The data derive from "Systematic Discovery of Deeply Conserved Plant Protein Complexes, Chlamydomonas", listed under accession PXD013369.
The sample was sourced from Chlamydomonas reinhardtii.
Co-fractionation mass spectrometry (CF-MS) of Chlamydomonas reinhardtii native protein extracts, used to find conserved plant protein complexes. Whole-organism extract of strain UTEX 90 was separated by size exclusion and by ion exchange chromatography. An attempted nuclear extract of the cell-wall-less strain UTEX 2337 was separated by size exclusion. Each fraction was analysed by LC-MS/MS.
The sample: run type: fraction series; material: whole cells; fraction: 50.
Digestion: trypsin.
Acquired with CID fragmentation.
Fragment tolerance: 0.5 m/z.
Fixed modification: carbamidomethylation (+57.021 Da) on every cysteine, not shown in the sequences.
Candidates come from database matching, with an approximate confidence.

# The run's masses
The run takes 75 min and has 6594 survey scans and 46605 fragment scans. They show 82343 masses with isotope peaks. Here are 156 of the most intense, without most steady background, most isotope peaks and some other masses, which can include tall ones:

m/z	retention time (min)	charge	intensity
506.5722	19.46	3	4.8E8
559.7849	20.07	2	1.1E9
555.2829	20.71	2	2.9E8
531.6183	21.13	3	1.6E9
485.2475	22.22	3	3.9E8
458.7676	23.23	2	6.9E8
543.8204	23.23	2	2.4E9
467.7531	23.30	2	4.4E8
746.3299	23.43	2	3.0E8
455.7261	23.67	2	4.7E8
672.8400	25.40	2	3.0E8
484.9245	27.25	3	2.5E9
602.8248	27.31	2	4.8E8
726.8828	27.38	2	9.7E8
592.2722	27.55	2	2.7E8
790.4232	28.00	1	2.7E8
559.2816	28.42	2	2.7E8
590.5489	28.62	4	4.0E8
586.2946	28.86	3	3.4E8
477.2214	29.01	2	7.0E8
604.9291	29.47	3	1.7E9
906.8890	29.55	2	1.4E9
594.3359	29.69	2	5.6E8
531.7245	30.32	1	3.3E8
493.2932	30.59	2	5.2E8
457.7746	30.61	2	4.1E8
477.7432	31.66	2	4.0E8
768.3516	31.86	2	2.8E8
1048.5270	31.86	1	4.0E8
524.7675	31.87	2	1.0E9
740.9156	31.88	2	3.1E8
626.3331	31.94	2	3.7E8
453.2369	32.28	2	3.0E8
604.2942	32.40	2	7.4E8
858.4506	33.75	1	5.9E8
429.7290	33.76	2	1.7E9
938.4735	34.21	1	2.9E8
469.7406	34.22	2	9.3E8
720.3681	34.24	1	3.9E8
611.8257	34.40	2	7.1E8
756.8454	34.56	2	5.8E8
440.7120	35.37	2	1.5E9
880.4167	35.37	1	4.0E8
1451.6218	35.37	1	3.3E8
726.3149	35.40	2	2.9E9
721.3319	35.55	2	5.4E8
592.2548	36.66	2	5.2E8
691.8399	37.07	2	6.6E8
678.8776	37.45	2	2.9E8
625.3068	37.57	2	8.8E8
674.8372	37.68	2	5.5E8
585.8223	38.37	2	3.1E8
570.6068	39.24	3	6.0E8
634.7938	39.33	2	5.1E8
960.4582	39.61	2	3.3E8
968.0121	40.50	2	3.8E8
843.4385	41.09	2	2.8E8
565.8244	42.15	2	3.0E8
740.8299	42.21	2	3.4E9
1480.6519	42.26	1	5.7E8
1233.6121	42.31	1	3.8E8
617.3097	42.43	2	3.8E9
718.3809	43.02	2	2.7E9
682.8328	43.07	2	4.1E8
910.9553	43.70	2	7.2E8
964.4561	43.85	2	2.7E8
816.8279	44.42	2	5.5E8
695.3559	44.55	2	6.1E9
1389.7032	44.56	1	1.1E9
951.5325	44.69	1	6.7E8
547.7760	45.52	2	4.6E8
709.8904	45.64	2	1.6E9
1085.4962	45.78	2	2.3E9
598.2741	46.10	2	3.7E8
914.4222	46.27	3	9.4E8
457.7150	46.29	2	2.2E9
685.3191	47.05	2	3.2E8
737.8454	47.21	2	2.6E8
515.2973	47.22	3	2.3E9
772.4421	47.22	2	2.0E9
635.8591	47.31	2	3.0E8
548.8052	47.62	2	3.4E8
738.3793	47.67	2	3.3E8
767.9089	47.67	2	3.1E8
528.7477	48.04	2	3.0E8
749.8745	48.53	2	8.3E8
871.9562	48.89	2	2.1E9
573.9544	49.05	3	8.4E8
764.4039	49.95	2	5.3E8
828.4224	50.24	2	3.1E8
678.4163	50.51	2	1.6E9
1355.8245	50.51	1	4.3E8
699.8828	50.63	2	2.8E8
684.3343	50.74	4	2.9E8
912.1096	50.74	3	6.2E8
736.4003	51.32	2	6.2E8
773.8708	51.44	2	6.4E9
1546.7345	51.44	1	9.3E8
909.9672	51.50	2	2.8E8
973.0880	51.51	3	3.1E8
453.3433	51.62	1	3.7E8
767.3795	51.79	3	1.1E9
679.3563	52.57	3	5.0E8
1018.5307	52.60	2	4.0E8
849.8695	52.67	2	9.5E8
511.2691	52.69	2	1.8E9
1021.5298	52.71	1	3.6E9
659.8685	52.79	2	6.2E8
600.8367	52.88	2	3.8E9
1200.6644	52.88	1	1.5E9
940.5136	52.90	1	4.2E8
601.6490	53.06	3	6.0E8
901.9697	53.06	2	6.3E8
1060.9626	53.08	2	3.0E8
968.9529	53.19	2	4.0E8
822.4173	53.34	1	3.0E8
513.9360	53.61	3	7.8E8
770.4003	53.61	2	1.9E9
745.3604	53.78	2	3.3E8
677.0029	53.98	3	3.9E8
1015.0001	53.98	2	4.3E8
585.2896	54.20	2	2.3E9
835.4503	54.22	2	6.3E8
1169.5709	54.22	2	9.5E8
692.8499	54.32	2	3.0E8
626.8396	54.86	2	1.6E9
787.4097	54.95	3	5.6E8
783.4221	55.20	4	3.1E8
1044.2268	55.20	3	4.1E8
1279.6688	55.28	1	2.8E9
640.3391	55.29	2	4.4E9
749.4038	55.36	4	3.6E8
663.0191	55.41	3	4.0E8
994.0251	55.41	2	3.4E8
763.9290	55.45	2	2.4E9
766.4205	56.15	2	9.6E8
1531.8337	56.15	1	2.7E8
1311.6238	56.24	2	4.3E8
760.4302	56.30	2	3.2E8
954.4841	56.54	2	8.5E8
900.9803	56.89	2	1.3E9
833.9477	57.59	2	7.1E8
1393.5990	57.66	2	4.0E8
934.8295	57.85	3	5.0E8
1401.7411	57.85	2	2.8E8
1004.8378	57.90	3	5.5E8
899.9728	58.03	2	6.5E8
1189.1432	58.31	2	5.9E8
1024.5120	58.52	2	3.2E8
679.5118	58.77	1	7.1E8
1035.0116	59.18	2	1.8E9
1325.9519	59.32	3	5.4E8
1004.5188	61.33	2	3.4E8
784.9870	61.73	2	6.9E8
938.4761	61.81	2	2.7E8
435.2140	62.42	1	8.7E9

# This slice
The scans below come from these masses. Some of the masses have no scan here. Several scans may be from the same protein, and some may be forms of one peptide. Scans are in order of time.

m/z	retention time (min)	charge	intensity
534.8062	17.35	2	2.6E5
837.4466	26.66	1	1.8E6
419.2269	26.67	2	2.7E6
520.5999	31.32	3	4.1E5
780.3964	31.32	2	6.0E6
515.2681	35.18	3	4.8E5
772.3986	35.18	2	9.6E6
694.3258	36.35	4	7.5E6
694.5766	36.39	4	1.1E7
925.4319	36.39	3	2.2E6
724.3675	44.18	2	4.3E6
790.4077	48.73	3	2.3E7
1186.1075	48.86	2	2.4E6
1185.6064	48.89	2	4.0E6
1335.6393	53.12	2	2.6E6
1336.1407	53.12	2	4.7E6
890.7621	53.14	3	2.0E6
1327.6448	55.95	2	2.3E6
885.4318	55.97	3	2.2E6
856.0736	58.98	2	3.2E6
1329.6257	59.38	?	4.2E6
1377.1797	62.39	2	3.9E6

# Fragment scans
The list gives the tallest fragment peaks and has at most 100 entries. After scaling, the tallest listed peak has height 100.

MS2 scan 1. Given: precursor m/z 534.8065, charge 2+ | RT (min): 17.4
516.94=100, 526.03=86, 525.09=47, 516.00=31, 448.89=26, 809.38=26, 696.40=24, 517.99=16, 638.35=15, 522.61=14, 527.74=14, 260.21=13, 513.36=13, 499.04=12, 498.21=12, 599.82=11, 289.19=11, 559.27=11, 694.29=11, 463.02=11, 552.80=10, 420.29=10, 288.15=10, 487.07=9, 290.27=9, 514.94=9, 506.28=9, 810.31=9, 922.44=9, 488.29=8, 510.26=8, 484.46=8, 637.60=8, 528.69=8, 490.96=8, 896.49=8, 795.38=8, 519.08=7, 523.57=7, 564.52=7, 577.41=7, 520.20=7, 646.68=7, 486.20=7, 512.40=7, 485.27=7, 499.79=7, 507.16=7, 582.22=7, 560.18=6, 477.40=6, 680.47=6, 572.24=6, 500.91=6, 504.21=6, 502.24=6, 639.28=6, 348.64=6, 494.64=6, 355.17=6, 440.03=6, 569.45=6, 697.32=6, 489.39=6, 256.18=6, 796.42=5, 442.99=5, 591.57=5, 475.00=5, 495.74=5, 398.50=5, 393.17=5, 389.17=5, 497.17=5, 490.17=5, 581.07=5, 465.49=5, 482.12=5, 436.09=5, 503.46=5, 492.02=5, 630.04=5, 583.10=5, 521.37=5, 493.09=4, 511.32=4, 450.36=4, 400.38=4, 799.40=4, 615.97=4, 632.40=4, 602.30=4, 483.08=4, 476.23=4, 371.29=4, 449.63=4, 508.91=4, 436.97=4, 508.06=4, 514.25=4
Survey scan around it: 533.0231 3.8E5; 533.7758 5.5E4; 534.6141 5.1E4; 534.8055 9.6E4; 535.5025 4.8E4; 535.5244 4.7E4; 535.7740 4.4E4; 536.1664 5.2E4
Candidate: TATVHAVEIK (99%)
Source protein: Uncharacterized protein (CHLRE_07g352000v5, A0A2K3DLE7)
Peaks accounted for:
ion	m/z
b3-H2O	256.18
y2	260.21
b4-H2O	355.17
y8^2+	448.89
y9^2+	484.46
b5	510.26
parent-H2O^2+	526.03
y5	559.27
b7	680.47
y6	696.40
y6 isotope	697.32
y7	795.38
b8	809.38
b8 isotope	810.31
y8	896.49
b9	922.44

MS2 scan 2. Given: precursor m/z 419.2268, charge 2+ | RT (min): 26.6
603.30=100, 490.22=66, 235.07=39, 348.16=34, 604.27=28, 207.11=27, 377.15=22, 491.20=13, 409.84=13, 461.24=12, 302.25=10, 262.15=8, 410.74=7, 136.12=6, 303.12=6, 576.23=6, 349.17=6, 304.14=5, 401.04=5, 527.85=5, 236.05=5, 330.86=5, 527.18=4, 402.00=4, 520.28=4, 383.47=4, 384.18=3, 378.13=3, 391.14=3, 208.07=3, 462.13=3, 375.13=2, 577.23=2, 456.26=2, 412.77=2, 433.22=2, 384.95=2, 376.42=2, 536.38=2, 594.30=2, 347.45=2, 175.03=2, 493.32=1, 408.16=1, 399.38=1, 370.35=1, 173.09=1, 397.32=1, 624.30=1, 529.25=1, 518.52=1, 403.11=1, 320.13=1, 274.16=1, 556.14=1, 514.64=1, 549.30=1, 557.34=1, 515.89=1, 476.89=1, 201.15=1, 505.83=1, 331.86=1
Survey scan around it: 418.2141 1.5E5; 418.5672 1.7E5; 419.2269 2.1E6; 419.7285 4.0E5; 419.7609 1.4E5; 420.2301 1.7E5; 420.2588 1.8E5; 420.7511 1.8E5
Candidate: AYILDSR (99%)
Source protein: Uncharacterized protein (CHLRE_07g352000v5, A0A2K3DLE7)
Peaks accounted for:
ion	m/z
Y immonium	136.12
a2	207.11
b2	235.07
y2	262.15
y5^2+	302.25
b3	348.16
y3	377.15
y3 isotope	378.13
a4	433.22
b4	461.24
b4 isotope	462.13
y4	490.22
y4 isotope	491.20
b5	576.23
b5 isotope	577.23
y5	603.30
y5 isotope	604.27

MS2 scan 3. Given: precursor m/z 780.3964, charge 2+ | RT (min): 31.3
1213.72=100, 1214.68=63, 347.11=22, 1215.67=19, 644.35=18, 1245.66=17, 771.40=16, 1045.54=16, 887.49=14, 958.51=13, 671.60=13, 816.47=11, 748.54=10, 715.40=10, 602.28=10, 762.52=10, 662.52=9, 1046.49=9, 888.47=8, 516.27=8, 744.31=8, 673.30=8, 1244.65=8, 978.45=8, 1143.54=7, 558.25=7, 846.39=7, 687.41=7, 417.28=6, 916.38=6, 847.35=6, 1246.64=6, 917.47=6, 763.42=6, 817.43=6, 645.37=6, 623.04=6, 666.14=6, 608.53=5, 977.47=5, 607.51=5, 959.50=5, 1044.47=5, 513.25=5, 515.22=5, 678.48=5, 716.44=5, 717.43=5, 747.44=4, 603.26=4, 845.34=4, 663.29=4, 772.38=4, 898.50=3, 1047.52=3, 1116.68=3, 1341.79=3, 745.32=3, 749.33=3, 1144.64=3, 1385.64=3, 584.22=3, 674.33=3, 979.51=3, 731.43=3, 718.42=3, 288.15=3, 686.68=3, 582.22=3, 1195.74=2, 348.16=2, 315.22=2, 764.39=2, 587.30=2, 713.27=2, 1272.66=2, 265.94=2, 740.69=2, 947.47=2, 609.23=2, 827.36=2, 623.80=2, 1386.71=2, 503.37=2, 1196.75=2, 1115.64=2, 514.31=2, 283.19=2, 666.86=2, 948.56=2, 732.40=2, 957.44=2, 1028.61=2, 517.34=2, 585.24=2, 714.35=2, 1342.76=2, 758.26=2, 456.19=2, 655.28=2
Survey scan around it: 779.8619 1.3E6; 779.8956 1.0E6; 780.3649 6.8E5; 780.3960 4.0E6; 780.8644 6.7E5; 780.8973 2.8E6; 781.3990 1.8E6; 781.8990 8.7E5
Candidate: M(ox)AQPASAATAGAVELR (99%)
Source protein: Uncharacterized protein (CHLRE_07g352000v5, A0A2K3DLE7)
Peaks accounted for:
ion	m/z
y2	288.15
b3	347.11
y3	417.28
b5	515.22
y4	516.27
y4 isotope	517.34
b6-H2O	584.22
y5	587.30
b6	602.28
b6 isotope	603.26
y6	644.35
b7-H2O	655.28
y14-H2O^2+	662.52
y14^2+	671.60
b7	673.30
b7 isotope	674.33
y7	715.40
y7 isotope	716.44
b8	744.31
b8 isotope	745.32
parent-H2O^2+	771.40
y8	816.47
b9-H2O	827.36
b9	845.34
y9	887.49
y9 isotope	888.47
b10	916.38
y10	958.51
y10 isotope	959.50
y11-NH3	1028.61
b12	1044.47
y11	1045.54
y11 isotope	1046.49
y12	1116.68
b13	1143.54
b13 isotope	1144.64
y13	1213.72
y13 isotope	1214.68
b14	1272.66
y14	1341.79
y14 isotope	1342.76
b15	1385.64
b15 isotope	1386.71

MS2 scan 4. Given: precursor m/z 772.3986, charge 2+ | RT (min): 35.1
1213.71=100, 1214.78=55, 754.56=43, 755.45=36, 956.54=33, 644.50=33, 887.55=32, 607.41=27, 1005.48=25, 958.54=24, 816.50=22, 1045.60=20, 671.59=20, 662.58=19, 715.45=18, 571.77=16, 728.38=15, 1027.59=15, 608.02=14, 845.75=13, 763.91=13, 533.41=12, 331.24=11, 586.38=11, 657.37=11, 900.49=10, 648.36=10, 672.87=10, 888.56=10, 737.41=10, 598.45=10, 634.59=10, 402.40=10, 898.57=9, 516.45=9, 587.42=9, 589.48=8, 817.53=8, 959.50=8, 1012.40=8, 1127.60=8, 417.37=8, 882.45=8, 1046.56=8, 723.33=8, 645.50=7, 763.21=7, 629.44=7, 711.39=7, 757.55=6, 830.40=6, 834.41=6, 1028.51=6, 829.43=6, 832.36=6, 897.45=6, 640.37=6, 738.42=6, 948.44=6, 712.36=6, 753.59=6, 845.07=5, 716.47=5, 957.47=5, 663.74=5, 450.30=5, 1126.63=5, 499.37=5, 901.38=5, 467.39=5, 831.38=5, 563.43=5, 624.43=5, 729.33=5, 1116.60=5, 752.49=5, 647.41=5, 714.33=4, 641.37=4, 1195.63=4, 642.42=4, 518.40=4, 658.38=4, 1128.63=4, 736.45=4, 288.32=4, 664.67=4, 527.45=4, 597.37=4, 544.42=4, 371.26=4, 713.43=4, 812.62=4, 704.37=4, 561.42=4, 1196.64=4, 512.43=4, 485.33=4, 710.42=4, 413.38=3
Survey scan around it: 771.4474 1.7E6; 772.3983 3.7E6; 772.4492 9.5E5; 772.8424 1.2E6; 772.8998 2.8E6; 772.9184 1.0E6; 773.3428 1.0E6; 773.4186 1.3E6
Against scan 3, this peptide measures about 16.00 Da lighter. Shared peaks include that scan's y7, y8, y9, y10, y11, y12, y13 and y14^2+. Shifted by that mass: scan 3's b3 to 331.24, b6 to 586.38, b7 to 657.37, b8 to 728.38, b9 to 829.43.
Candidate: MAQPASAATAGAVELR (99%)
Source protein: Uncharacterized protein (CHLRE_07g352000v5, A0A2K3DLE7)
Peaks accounted for:
ion	m/z
y2	288.32
b3	331.24
y3	417.37
y4	516.45
b6	586.38
y5	587.42
y13-H2O^2+	598.45
y13^2+	607.41
a7	629.44
b7-NH3	640.37
y6	644.50
y6 isotope	645.50
b7	657.37
b7 isotope	658.38
y14-H2O^2+	662.58
y14^2+	671.59
b8-H2O	710.42
b8-NH3	711.39
y7	715.45
y7 isotope	716.47
b8	728.38
b8 isotope	729.33
y8	816.50
y8 isotope	817.53
b9	829.43
b10-H2O	882.45
y9	887.55
y9 isotope	888.56
b10	900.49
b10 isotope	901.38
y10	958.54
y10 isotope	959.50
y11-H2O	1027.59
y11	1045.60
y11 isotope	1046.56
y12	1116.60
b13	1127.60
b13 isotope	1128.63
y13-H2O	1195.63
y13	1213.71
y13 isotope	1214.78

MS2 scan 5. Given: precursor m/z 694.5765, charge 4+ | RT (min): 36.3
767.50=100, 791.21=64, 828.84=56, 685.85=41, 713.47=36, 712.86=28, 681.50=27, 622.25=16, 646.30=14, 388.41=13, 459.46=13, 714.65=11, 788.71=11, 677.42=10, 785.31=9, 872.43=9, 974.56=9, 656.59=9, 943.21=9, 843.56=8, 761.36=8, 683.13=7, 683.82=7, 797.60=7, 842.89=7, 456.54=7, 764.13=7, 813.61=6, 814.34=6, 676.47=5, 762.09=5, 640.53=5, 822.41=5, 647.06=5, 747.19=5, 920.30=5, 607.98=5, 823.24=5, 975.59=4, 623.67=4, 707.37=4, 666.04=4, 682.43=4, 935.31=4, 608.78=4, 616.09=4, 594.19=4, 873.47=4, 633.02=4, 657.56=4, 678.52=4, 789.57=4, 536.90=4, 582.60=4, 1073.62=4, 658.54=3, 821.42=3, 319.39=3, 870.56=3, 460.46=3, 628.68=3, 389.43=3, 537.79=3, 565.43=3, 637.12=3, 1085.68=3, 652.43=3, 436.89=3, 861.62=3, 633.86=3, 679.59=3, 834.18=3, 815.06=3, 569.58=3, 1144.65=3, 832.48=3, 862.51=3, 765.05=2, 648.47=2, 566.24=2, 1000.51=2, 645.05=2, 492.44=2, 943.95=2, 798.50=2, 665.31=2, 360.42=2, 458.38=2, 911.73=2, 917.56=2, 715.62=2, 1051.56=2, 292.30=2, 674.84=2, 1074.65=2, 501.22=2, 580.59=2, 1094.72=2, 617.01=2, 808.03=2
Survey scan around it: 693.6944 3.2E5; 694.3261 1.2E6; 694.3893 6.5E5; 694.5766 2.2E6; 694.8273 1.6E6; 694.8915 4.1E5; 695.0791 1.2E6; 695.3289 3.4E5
Candidate: QYLAYAENHGTVYTYQSESLHGSR isolated at M+1 (98%)
Source protein: Uncharacterized protein (CHLRE_07g352000v5, A0A2K3DLE7)
Peaks accounted for:
ion	m/z
b5-NH3	622.25
y17^3+	646.30
y6	656.59
y6 isotope	657.56
y19^3+	712.86
y20^3+ or y7-H2O	767.50
y7	785.31
y22^3+	828.84
y8	872.43
y8 isotope	873.47
b16-H2O^2+	943.21
y9	1000.51

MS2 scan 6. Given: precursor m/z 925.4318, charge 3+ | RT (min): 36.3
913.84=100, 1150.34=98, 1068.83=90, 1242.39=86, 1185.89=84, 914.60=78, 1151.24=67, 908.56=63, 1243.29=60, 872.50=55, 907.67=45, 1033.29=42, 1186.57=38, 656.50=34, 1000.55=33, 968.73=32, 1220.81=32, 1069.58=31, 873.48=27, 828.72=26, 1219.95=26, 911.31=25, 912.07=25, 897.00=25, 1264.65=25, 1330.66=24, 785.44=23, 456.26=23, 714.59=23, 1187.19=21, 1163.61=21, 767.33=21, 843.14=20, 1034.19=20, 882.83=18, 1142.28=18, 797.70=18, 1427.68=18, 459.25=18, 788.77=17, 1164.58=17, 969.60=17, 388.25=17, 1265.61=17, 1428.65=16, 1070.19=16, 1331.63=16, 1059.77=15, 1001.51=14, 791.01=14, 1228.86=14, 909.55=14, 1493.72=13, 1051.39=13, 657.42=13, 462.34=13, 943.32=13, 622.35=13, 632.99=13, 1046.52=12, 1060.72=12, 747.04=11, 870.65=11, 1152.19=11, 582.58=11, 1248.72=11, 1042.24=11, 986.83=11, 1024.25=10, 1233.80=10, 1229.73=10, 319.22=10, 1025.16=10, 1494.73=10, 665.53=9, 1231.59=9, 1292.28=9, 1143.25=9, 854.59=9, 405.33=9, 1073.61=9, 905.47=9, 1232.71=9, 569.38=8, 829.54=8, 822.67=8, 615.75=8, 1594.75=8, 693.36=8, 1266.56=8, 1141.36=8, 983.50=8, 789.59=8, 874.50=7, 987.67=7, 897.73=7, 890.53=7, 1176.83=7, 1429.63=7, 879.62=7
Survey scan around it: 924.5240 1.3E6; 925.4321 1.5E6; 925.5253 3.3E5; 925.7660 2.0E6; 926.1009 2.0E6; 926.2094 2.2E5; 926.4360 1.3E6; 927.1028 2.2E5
Candidate: QYLAYAENHGTVYTYQSESLHGSR (99%)
Source protein: Uncharacterized protein (CHLRE_07g352000v5, A0A2K3DLE7)
Peaks accounted for:
ion	m/z
y3	319.22
b3-NH3	388.25
b3	405.33
y4	456.26
b4-NH3	459.25
y5	569.38
y10^2+	582.58
b5-NH3	622.35
y11^2+	632.99
y6	656.50
y6 isotope	657.42
b12-H2O^2+	665.53
b6-NH3	693.36
y12^2+	714.59
b13-H2O^2+	747.04
y20^3+ or y7-H2O	767.33
y7	785.44
y21^3+	791.01
y22^3+	828.72
y15^2+	843.14
y8	872.50
y8 isotope	873.48
y17^2+	968.73
y9-NH3	983.50
y9	1000.55
y9 isotope	1001.51
y18^2+	1033.29
y19^2+	1068.83
b9-NH3	1073.61
y20-H2O^2+	1141.36
y20^2+	1150.34
y10	1163.61
y10 isotope	1164.58
y21-H2O^2+	1176.83
y21^2+	1185.89
b21^2+	1228.86
b11-NH3	1231.59
b11-NH3 isotope	1232.71
y22^2+	1242.39
b11	1248.72
y11	1264.65
y11 isotope	1265.61
y12	1427.68
y12 isotope	1428.65
b14-NH3	1594.75

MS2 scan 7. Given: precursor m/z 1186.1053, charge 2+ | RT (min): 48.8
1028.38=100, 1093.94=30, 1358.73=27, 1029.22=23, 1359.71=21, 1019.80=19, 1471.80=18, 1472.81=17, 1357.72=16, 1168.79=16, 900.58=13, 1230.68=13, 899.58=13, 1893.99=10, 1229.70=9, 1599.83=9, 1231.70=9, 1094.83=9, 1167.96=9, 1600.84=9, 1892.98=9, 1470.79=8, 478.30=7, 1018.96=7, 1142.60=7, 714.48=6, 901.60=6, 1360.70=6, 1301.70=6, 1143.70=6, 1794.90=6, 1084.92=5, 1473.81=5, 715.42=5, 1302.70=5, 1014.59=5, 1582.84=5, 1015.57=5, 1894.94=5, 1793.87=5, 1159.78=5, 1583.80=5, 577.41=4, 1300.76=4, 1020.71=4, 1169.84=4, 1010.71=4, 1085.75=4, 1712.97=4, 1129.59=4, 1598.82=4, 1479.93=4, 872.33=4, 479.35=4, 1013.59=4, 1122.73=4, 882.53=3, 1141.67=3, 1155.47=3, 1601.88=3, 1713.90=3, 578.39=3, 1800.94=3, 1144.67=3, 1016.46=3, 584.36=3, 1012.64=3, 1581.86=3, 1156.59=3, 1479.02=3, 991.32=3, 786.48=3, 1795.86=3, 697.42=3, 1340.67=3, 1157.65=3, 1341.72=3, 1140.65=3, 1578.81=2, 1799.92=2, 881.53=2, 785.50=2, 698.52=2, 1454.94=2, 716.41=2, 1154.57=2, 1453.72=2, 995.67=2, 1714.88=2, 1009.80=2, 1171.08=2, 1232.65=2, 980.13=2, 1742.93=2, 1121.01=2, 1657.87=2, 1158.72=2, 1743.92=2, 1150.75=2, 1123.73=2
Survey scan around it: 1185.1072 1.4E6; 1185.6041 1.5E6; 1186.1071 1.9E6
Candidate: IAMPGTSLQLGASQDN(deam)AHVGVFR isolated at M+1 (80%) / IAMPGTSLQ(deam)LGASQDNAHVGVFR isolated at M+1 (10%) / something else (10%)
Source protein: Uncharacterized protein (CHLRE_07g352000v5, A0A2K3DLE7)
Peaks accounted for, taking the likeliest candidate:
ion	m/z
y4	478.30
y5	577.41
y6-NH3	697.42
y6	714.48
y7	785.50
b9-H2O	881.53
b9	899.58
y8	900.58
y8 isotope	901.60
b10-NH3	995.67
b10	1012.64
y9	1015.57
y9 isotope	1016.46
y20^2+	1028.38
y21^2+	1093.94
b12-H2O	1122.73
b12	1140.65
y11	1230.68
y11 isotope	1231.70
y12	1301.70
y12 isotope	1302.70
y13-H2O	1340.67
y13	1358.73
y13 isotope	1359.71
b15	1470.79
y14	1471.80
y14 isotope	1472.81
y15-H2O	1581.86
y15-NH3	1582.84
y15-NH3 isotope	1583.80
y15	1599.83
y15 isotope	1600.84
y16	1712.97
y16 isotope	1713.90
b18	1793.87
b18 isotope	1794.90
y17	1799.92
y17 isotope	1800.94
b19	1892.98
b19 isotope	1893.99

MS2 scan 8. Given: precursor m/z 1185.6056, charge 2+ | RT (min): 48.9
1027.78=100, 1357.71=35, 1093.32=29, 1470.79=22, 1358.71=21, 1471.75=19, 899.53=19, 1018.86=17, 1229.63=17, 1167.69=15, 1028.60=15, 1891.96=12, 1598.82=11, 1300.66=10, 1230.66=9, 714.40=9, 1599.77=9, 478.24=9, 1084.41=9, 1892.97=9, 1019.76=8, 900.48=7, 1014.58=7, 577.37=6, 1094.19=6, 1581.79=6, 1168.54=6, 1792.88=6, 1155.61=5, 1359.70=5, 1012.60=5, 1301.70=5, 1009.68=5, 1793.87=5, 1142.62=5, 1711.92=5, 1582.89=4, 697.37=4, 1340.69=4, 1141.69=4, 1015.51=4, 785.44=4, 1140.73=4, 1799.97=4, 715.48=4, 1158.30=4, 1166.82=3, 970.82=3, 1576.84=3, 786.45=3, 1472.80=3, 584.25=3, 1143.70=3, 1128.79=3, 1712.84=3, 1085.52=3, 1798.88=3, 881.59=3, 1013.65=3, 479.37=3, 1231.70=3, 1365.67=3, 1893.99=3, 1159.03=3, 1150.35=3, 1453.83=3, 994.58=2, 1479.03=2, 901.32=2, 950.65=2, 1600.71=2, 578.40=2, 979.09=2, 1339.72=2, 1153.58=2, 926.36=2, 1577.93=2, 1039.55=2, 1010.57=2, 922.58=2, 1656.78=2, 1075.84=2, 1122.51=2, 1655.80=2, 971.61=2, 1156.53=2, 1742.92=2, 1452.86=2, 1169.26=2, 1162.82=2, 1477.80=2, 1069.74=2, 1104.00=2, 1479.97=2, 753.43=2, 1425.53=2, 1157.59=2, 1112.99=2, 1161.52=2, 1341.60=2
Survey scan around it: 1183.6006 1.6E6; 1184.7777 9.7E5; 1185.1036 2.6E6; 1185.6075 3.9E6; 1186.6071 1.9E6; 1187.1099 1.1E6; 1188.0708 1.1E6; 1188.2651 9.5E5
Candidate: IAMPGTSLQLGASQDNAHVGVFR isolated at M+1 (95%)
Source protein: Uncharacterized protein (CHLRE_07g352000v5, A0A2K3DLE7)
Peaks accounted for:
ion	m/z
y4	478.24
y4 isotope	479.37
y5	577.37
y5 isotope	578.40
y6-NH3	697.37
y6	714.40
y6 isotope	715.48
b8-H2O	753.43
y7	785.44
y8 or b9	899.53
y18^2+	950.65
y19^2+	979.09
b10-H2O	994.58
b10	1012.60
b10 isotope	1013.65
y9	1014.58
y9 isotope	1015.51
y20^2+	1027.78
y21^2+	1093.32
b12	1140.73
y10	1142.62
y10 isotope	1143.70
y11	1229.63
y11 isotope	1230.66
y12	1300.66
y12 isotope	1301.70
y13-H2O	1339.72
y13-NH3	1340.69
y13-NH3 isotope	1341.60
y13	1357.71
y13 isotope	1358.71
y14 or b15	1470.79
y15-NH3	1581.79
y15-NH3 isotope	1582.89
y15	1598.82
y15 isotope	1599.77
b17	1655.80
b17 isotope	1656.78
y16	1711.92
y16 isotope	1712.84
b18	1792.88
b18 isotope	1793.87
y17	1798.88
y17 isotope	1799.97
b19	1891.96
b19 isotope	1892.97

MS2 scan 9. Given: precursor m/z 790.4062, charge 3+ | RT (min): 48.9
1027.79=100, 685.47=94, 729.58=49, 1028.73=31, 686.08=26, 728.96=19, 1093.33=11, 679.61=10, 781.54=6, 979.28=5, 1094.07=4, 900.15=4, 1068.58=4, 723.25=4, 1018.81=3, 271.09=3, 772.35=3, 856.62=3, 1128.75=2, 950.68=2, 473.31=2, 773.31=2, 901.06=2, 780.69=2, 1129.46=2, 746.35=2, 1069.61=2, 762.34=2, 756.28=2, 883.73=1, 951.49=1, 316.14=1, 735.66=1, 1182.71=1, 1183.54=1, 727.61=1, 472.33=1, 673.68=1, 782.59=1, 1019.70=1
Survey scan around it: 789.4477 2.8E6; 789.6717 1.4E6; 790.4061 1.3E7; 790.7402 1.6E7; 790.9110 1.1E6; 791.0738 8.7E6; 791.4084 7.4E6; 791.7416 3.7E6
Candidate: IAMPGTSLQLGASQDNAHVGVFR (90%)
Source protein: Uncharacterized protein (CHLRE_07g352000v5, A0A2K3DLE7)
Peaks accounted for:
ion	m/z
y13^2+	679.61
y20^3+	685.47
y21^3+	728.96
y16^2+	856.62
y17^2+	900.15
y18^2+	950.68
y19^2+	979.28
y20^2+	1027.79
y21^2+	1093.33
y22^2+	1128.75

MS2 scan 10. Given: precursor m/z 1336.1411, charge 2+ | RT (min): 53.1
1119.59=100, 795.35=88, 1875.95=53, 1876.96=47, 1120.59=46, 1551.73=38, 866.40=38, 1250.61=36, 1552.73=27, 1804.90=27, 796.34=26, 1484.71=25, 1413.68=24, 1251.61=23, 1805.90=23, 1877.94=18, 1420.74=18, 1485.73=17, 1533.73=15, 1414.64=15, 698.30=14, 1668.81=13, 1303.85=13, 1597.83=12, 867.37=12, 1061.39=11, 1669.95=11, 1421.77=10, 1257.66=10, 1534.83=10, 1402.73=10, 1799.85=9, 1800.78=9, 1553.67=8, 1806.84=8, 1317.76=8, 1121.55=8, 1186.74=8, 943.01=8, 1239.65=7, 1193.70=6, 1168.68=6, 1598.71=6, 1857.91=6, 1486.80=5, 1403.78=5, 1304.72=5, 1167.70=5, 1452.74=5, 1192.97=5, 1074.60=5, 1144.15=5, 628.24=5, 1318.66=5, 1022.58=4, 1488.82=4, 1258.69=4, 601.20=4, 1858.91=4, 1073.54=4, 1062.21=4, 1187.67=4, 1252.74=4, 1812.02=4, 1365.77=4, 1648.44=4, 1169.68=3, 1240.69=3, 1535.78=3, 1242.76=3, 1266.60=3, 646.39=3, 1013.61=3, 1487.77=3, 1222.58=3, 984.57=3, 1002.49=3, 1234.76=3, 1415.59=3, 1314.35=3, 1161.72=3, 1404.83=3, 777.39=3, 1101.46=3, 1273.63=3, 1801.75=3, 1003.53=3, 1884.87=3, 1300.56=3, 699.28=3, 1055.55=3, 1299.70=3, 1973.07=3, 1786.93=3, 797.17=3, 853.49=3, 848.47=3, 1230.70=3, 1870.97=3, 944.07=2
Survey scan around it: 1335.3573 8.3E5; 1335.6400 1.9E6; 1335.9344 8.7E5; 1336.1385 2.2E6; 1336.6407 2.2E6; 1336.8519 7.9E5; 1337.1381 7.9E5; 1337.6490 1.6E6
Candidate: SVVVGGM(ox)PGAMALAYMPGVAPPPSSHSS isolated at M+1 (98%)
Source protein: Uncharacterized protein (CHLRE_07g352000v5, A0A2K3DLE7)
Peaks accounted for:
ion	m/z
y6	601.20
b7-H2O	628.24
b7	646.39
y7	698.30
y7 isotope	699.28
y8-H2O	777.39
y8	795.35
y8 isotope	796.34
y9-H2O	848.47
b10-H2O	853.49
y9	866.40
y9 isotope	867.37
b11-H2O	984.57
b11	1002.49
y11	1022.58
b12-H2O	1055.55
b12	1073.54
y12-H2O	1101.46
y12	1119.59
y12 isotope	1120.59
b13-H2O	1168.68
b13-H2O isotope	1169.68
b13	1186.74
b13 isotope	1187.67
b14-H2O	1239.65
b14-H2O isotope	1240.69
y26^2+	1242.76
y13	1250.61
y13 isotope	1251.61
b14	1257.66
b14 isotope	1258.69
b15-H2O	1402.73
b15-H2O isotope	1403.78
y14	1413.68
y14 isotope	1414.64
b15	1420.74
b15 isotope	1421.77
y15	1484.71
y15 isotope	1485.73
b16-H2O	1533.73
b16-H2O isotope	1534.83
b16	1551.73
b16 isotope	1552.73
y16	1597.83
y16 isotope	1598.71
y17	1668.81
y17 isotope	1669.95
b19-H2O	1786.93
y18	1799.85
y18 isotope	1800.78
b19	1804.90
b19 isotope	1805.90
b20-H2O	1857.91
b20-H2O isotope	1858.91
y19	1870.97
b20	1875.95
b20 isotope	1876.96
b21	1973.07

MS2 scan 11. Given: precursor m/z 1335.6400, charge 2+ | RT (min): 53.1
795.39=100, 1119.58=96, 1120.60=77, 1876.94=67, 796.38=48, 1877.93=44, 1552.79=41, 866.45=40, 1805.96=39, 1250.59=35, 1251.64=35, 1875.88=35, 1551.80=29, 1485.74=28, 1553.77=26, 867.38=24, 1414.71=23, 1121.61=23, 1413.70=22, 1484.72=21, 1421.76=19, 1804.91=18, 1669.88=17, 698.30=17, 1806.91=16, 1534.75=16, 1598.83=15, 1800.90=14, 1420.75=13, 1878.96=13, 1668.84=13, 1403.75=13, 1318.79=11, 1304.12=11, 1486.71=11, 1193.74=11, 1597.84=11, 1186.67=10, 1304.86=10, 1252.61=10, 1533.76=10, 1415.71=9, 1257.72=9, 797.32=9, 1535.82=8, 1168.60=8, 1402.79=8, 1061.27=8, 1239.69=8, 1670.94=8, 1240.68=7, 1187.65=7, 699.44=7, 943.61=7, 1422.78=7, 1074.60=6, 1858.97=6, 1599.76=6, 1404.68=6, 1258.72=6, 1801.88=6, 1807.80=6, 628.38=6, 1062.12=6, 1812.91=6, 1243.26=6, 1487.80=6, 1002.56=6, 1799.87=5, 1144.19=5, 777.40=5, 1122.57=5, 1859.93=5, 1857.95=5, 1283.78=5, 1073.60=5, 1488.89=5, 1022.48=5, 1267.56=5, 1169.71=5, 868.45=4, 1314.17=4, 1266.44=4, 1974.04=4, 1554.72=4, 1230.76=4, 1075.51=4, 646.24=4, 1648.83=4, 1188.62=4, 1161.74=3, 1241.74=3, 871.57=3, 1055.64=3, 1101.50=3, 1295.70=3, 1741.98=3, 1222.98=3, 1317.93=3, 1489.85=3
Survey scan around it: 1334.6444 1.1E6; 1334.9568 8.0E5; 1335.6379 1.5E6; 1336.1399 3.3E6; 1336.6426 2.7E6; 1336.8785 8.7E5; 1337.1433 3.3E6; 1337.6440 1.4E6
Candidate: SVVVGGM(ox)PGAMALAYMPGVAPPPSSHSS (90%)
Source protein: Uncharacterized protein (CHLRE_07g352000v5, A0A2K3DLE7)
Peaks accounted for:
ion	m/z
b7-H2O	628.38
b7	646.24
y7	698.30
y7 isotope	699.44
y8-H2O	777.40
y8	795.39
y8 isotope	796.38
y9	866.45
y9 isotope	867.38
b10	871.57
b11	1002.56
y11	1022.48
b12-H2O	1055.64
b12	1073.60
y12-H2O	1101.50
y12	1119.58
y12 isotope	1120.60
b13-H2O	1168.60
b13-H2O isotope	1169.71
b13	1186.67
b13 isotope	1187.65
b14-H2O	1239.69
b14-H2O isotope	1240.68
y13	1250.59
b14	1257.72
b14 isotope	1258.72
b15-H2O	1402.79
y14	1413.70
y14 isotope	1414.71
b15	1420.75
y15	1484.72
b16-H2O	1533.76
b16	1551.80
y16	1597.84
b17	1648.83
y17	1668.84
y18	1799.87
b19	1804.91
b20-H2O	1857.95
b20	1875.88

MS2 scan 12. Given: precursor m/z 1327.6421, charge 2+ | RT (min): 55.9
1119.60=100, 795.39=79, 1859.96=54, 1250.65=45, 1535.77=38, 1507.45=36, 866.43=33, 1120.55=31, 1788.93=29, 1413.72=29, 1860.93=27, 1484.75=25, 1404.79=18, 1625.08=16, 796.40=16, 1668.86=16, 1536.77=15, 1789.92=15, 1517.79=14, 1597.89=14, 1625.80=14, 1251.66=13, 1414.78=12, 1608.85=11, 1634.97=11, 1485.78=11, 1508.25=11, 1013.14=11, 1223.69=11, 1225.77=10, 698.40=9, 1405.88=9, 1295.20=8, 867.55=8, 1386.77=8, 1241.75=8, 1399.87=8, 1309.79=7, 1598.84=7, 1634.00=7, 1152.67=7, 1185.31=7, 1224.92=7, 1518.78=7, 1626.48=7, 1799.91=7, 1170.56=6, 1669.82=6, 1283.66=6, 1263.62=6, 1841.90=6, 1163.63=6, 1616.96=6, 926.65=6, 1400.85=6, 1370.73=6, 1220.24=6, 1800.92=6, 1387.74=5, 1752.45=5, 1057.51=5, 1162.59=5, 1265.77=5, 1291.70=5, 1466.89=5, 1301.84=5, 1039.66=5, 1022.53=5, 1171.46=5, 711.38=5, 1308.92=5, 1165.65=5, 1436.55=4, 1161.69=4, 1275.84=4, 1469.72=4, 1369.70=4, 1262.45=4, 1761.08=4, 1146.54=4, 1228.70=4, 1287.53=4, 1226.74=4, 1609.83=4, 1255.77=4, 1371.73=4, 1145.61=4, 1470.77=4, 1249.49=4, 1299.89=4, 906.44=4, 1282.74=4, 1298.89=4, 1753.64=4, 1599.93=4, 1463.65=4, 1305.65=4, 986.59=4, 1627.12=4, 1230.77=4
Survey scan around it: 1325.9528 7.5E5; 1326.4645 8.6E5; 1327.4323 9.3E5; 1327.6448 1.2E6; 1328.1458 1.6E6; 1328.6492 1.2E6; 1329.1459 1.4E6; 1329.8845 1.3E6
Against scan 11, the neutral mass is about 16.00 Da lighter. Recurring here: that scan's y11, y12, y13, y14, y15, y16, y17 and y18. Moved by the same mass: that scan's b11 to 986.59, b12 to 1057.51, b14 to 1241.75, b15 to 1404.79, b16 to 1535.77.
Candidate: SVVVGGMPGAMALAYMPGVAPPPSSHSS (99%)
Source protein: Uncharacterized protein (CHLRE_07g352000v5, A0A2K3DLE7)
Peaks accounted for:
ion	m/z
y7	698.40
y8	795.39
y8 isotope	796.40
y9	866.43
y9 isotope	867.55
b11	986.59
y21^2+	1013.14
y11	1022.53
b12-H2O	1039.66
b12	1057.51
y12	1119.60
y12 isotope	1120.55
b13-H2O	1152.67
b14-H2O	1223.69
y26-H2O^2+	1225.77
b14	1241.75
y13	1250.65
y13 isotope	1251.66
b15-H2O	1386.77
b15-H2O isotope	1387.74
b15	1404.79
b15 isotope	1405.88
y14	1413.72
y14 isotope	1414.78
y15	1484.75
y15 isotope	1485.78
b16-H2O	1517.79
b16-H2O isotope	1518.78
b16	1535.77
b16 isotope	1536.77
y16	1597.89
y16 isotope	1598.84
y17	1668.86
y17 isotope	1669.82
b19	1788.93
b19 isotope	1789.92
y18	1799.91
y18 isotope	1800.92
b20-H2O	1841.90
b20	1859.96
b20 isotope	1860.93

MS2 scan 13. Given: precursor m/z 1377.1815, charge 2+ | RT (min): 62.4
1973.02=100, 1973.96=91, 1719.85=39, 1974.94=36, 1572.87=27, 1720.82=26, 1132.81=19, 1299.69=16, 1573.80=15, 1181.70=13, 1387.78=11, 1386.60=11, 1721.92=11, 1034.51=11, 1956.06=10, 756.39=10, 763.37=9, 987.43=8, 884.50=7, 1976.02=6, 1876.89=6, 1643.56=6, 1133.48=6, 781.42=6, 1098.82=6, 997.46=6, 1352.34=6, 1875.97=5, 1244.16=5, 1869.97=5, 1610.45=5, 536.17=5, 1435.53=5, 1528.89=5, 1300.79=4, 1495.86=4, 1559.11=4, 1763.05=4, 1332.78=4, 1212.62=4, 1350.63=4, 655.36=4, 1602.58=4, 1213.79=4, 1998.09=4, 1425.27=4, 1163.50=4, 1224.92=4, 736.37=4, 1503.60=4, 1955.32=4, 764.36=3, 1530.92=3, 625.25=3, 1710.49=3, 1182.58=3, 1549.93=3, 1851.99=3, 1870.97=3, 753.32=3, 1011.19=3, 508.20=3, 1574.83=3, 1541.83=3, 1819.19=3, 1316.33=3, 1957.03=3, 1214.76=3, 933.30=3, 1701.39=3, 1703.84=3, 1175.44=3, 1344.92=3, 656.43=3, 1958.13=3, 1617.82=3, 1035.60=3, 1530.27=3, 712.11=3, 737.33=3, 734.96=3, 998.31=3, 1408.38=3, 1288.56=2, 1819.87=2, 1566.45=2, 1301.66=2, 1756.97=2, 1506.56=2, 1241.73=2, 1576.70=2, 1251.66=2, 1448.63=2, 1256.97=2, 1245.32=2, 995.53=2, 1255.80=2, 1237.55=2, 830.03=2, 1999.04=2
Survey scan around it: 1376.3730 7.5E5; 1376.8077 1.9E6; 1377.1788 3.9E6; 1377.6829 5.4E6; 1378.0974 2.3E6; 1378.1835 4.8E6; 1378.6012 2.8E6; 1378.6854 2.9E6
Candidate: VGSFVYGAPGVFWSSNTLQTFFWR (99%)
Source protein: Uncharacterized protein (CHLRE_07g352000v5, A0A2K3DLE7)
Peaks accounted for:
ion	m/z
y4	655.36
y5	756.39
b8-H2O	763.37
b8-H2O isotope	764.36
b8	781.42
y6	884.50
y16^2+	987.43
b11	1034.51
b11 isotope	1035.60
y19^2+	1132.81
b12	1181.70
b12 isotope	1182.58
y9	1212.62
y9 isotope	1213.79
y10	1299.69
y10 isotope	1300.79
y11	1386.60
y11 isotope	1387.78
b15	1541.83
y12	1572.87
y12 isotope	1573.80
y13	1719.85
y13 isotope	1720.82
b17	1756.97
b18-H2O	1851.99
b18	1869.97
b18 isotope	1870.97
y15	1875.97
y15 isotope	1876.89
y16-NH3	1956.06
y16-NH3 isotope	1957.03
y16	1973.02
y16 isotope	1973.96
b19	1998.09
b19 isotope	1999.04

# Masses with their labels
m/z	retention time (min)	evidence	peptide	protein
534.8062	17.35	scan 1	TATVHAVEIK	Uncharacterized protein (A0A2K3DLE7)
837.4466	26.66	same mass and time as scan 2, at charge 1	AYILDSR	Uncharacterized protein (A0A2K3DLE7)
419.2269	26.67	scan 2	AYILDSR	Uncharacterized protein (A0A2K3DLE7)
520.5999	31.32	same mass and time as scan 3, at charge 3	M(ox)AQPASAATAGAVELR	Uncharacterized protein (A0A2K3DLE7)
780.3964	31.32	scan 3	M(ox)AQPASAATAGAVELR	Uncharacterized protein (A0A2K3DLE7)
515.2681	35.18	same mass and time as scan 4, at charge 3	MAQPASAATAGAVELR	Uncharacterized protein (A0A2K3DLE7)
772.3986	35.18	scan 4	MAQPASAATAGAVELR	Uncharacterized protein (A0A2K3DLE7)
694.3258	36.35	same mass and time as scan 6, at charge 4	QYLAYAENHGTVYTYQSESLHGSR	Uncharacterized protein (A0A2K3DLE7)
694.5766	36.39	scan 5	QYLAYAENHGTVYTYQSESLHGSR isolated at M+1	Uncharacterized protein (A0A2K3DLE7)
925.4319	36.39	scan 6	QYLAYAENHGTVYTYQSESLHGSR	Uncharacterized protein (A0A2K3DLE7)
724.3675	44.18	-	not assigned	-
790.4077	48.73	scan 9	IAMPGTSLQLGASQDNAHVGVFR	Uncharacterized protein (A0A2K3DLE7)
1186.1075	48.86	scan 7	IAMPGTSLQLGASQDN(deam)AHVGVFR isolated at M+1 (uncertain)	Uncharacterized protein (A0A2K3DLE7)
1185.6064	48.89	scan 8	IAMPGTSLQLGASQDNAHVGVFR isolated at M+1	Uncharacterized protein (A0A2K3DLE7)
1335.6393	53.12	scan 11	SVVVGGM(ox)PGAMALAYMPGVAPPPSSHSS	Uncharacterized protein (A0A2K3DLE7)
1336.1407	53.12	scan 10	SVVVGGM(ox)PGAMALAYMPGVAPPPSSHSS isolated at M+1	Uncharacterized protein (A0A2K3DLE7)
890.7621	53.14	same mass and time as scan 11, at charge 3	SVVVGGM(ox)PGAMALAYMPGVAPPPSSHSS	Uncharacterized protein (A0A2K3DLE7)
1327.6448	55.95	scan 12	SVVVGGMPGAMALAYMPGVAPPPSSHSS	Uncharacterized protein (A0A2K3DLE7)
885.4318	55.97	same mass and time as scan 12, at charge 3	SVVVGGMPGAMALAYMPGVAPPPSSHSS	Uncharacterized protein (A0A2K3DLE7)
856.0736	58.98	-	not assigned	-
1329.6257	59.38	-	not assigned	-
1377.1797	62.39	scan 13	VGSFVYGAPGVFWSSNTLQTFFWR	Uncharacterized protein (A0A2K3DLE7)

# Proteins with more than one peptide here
- Scans 1, 2, 3, 4, 5, 6, 7, 8, 9, 10, 11, 12 and 13: 7 peptides of Uncharacterized protein (CHLRE_07g352000v5, A0A2K3DLE7). These scans cover residues 71-93, 171-194, 228-234, 288-311, 397-422 and 426-453 of its 453 residues.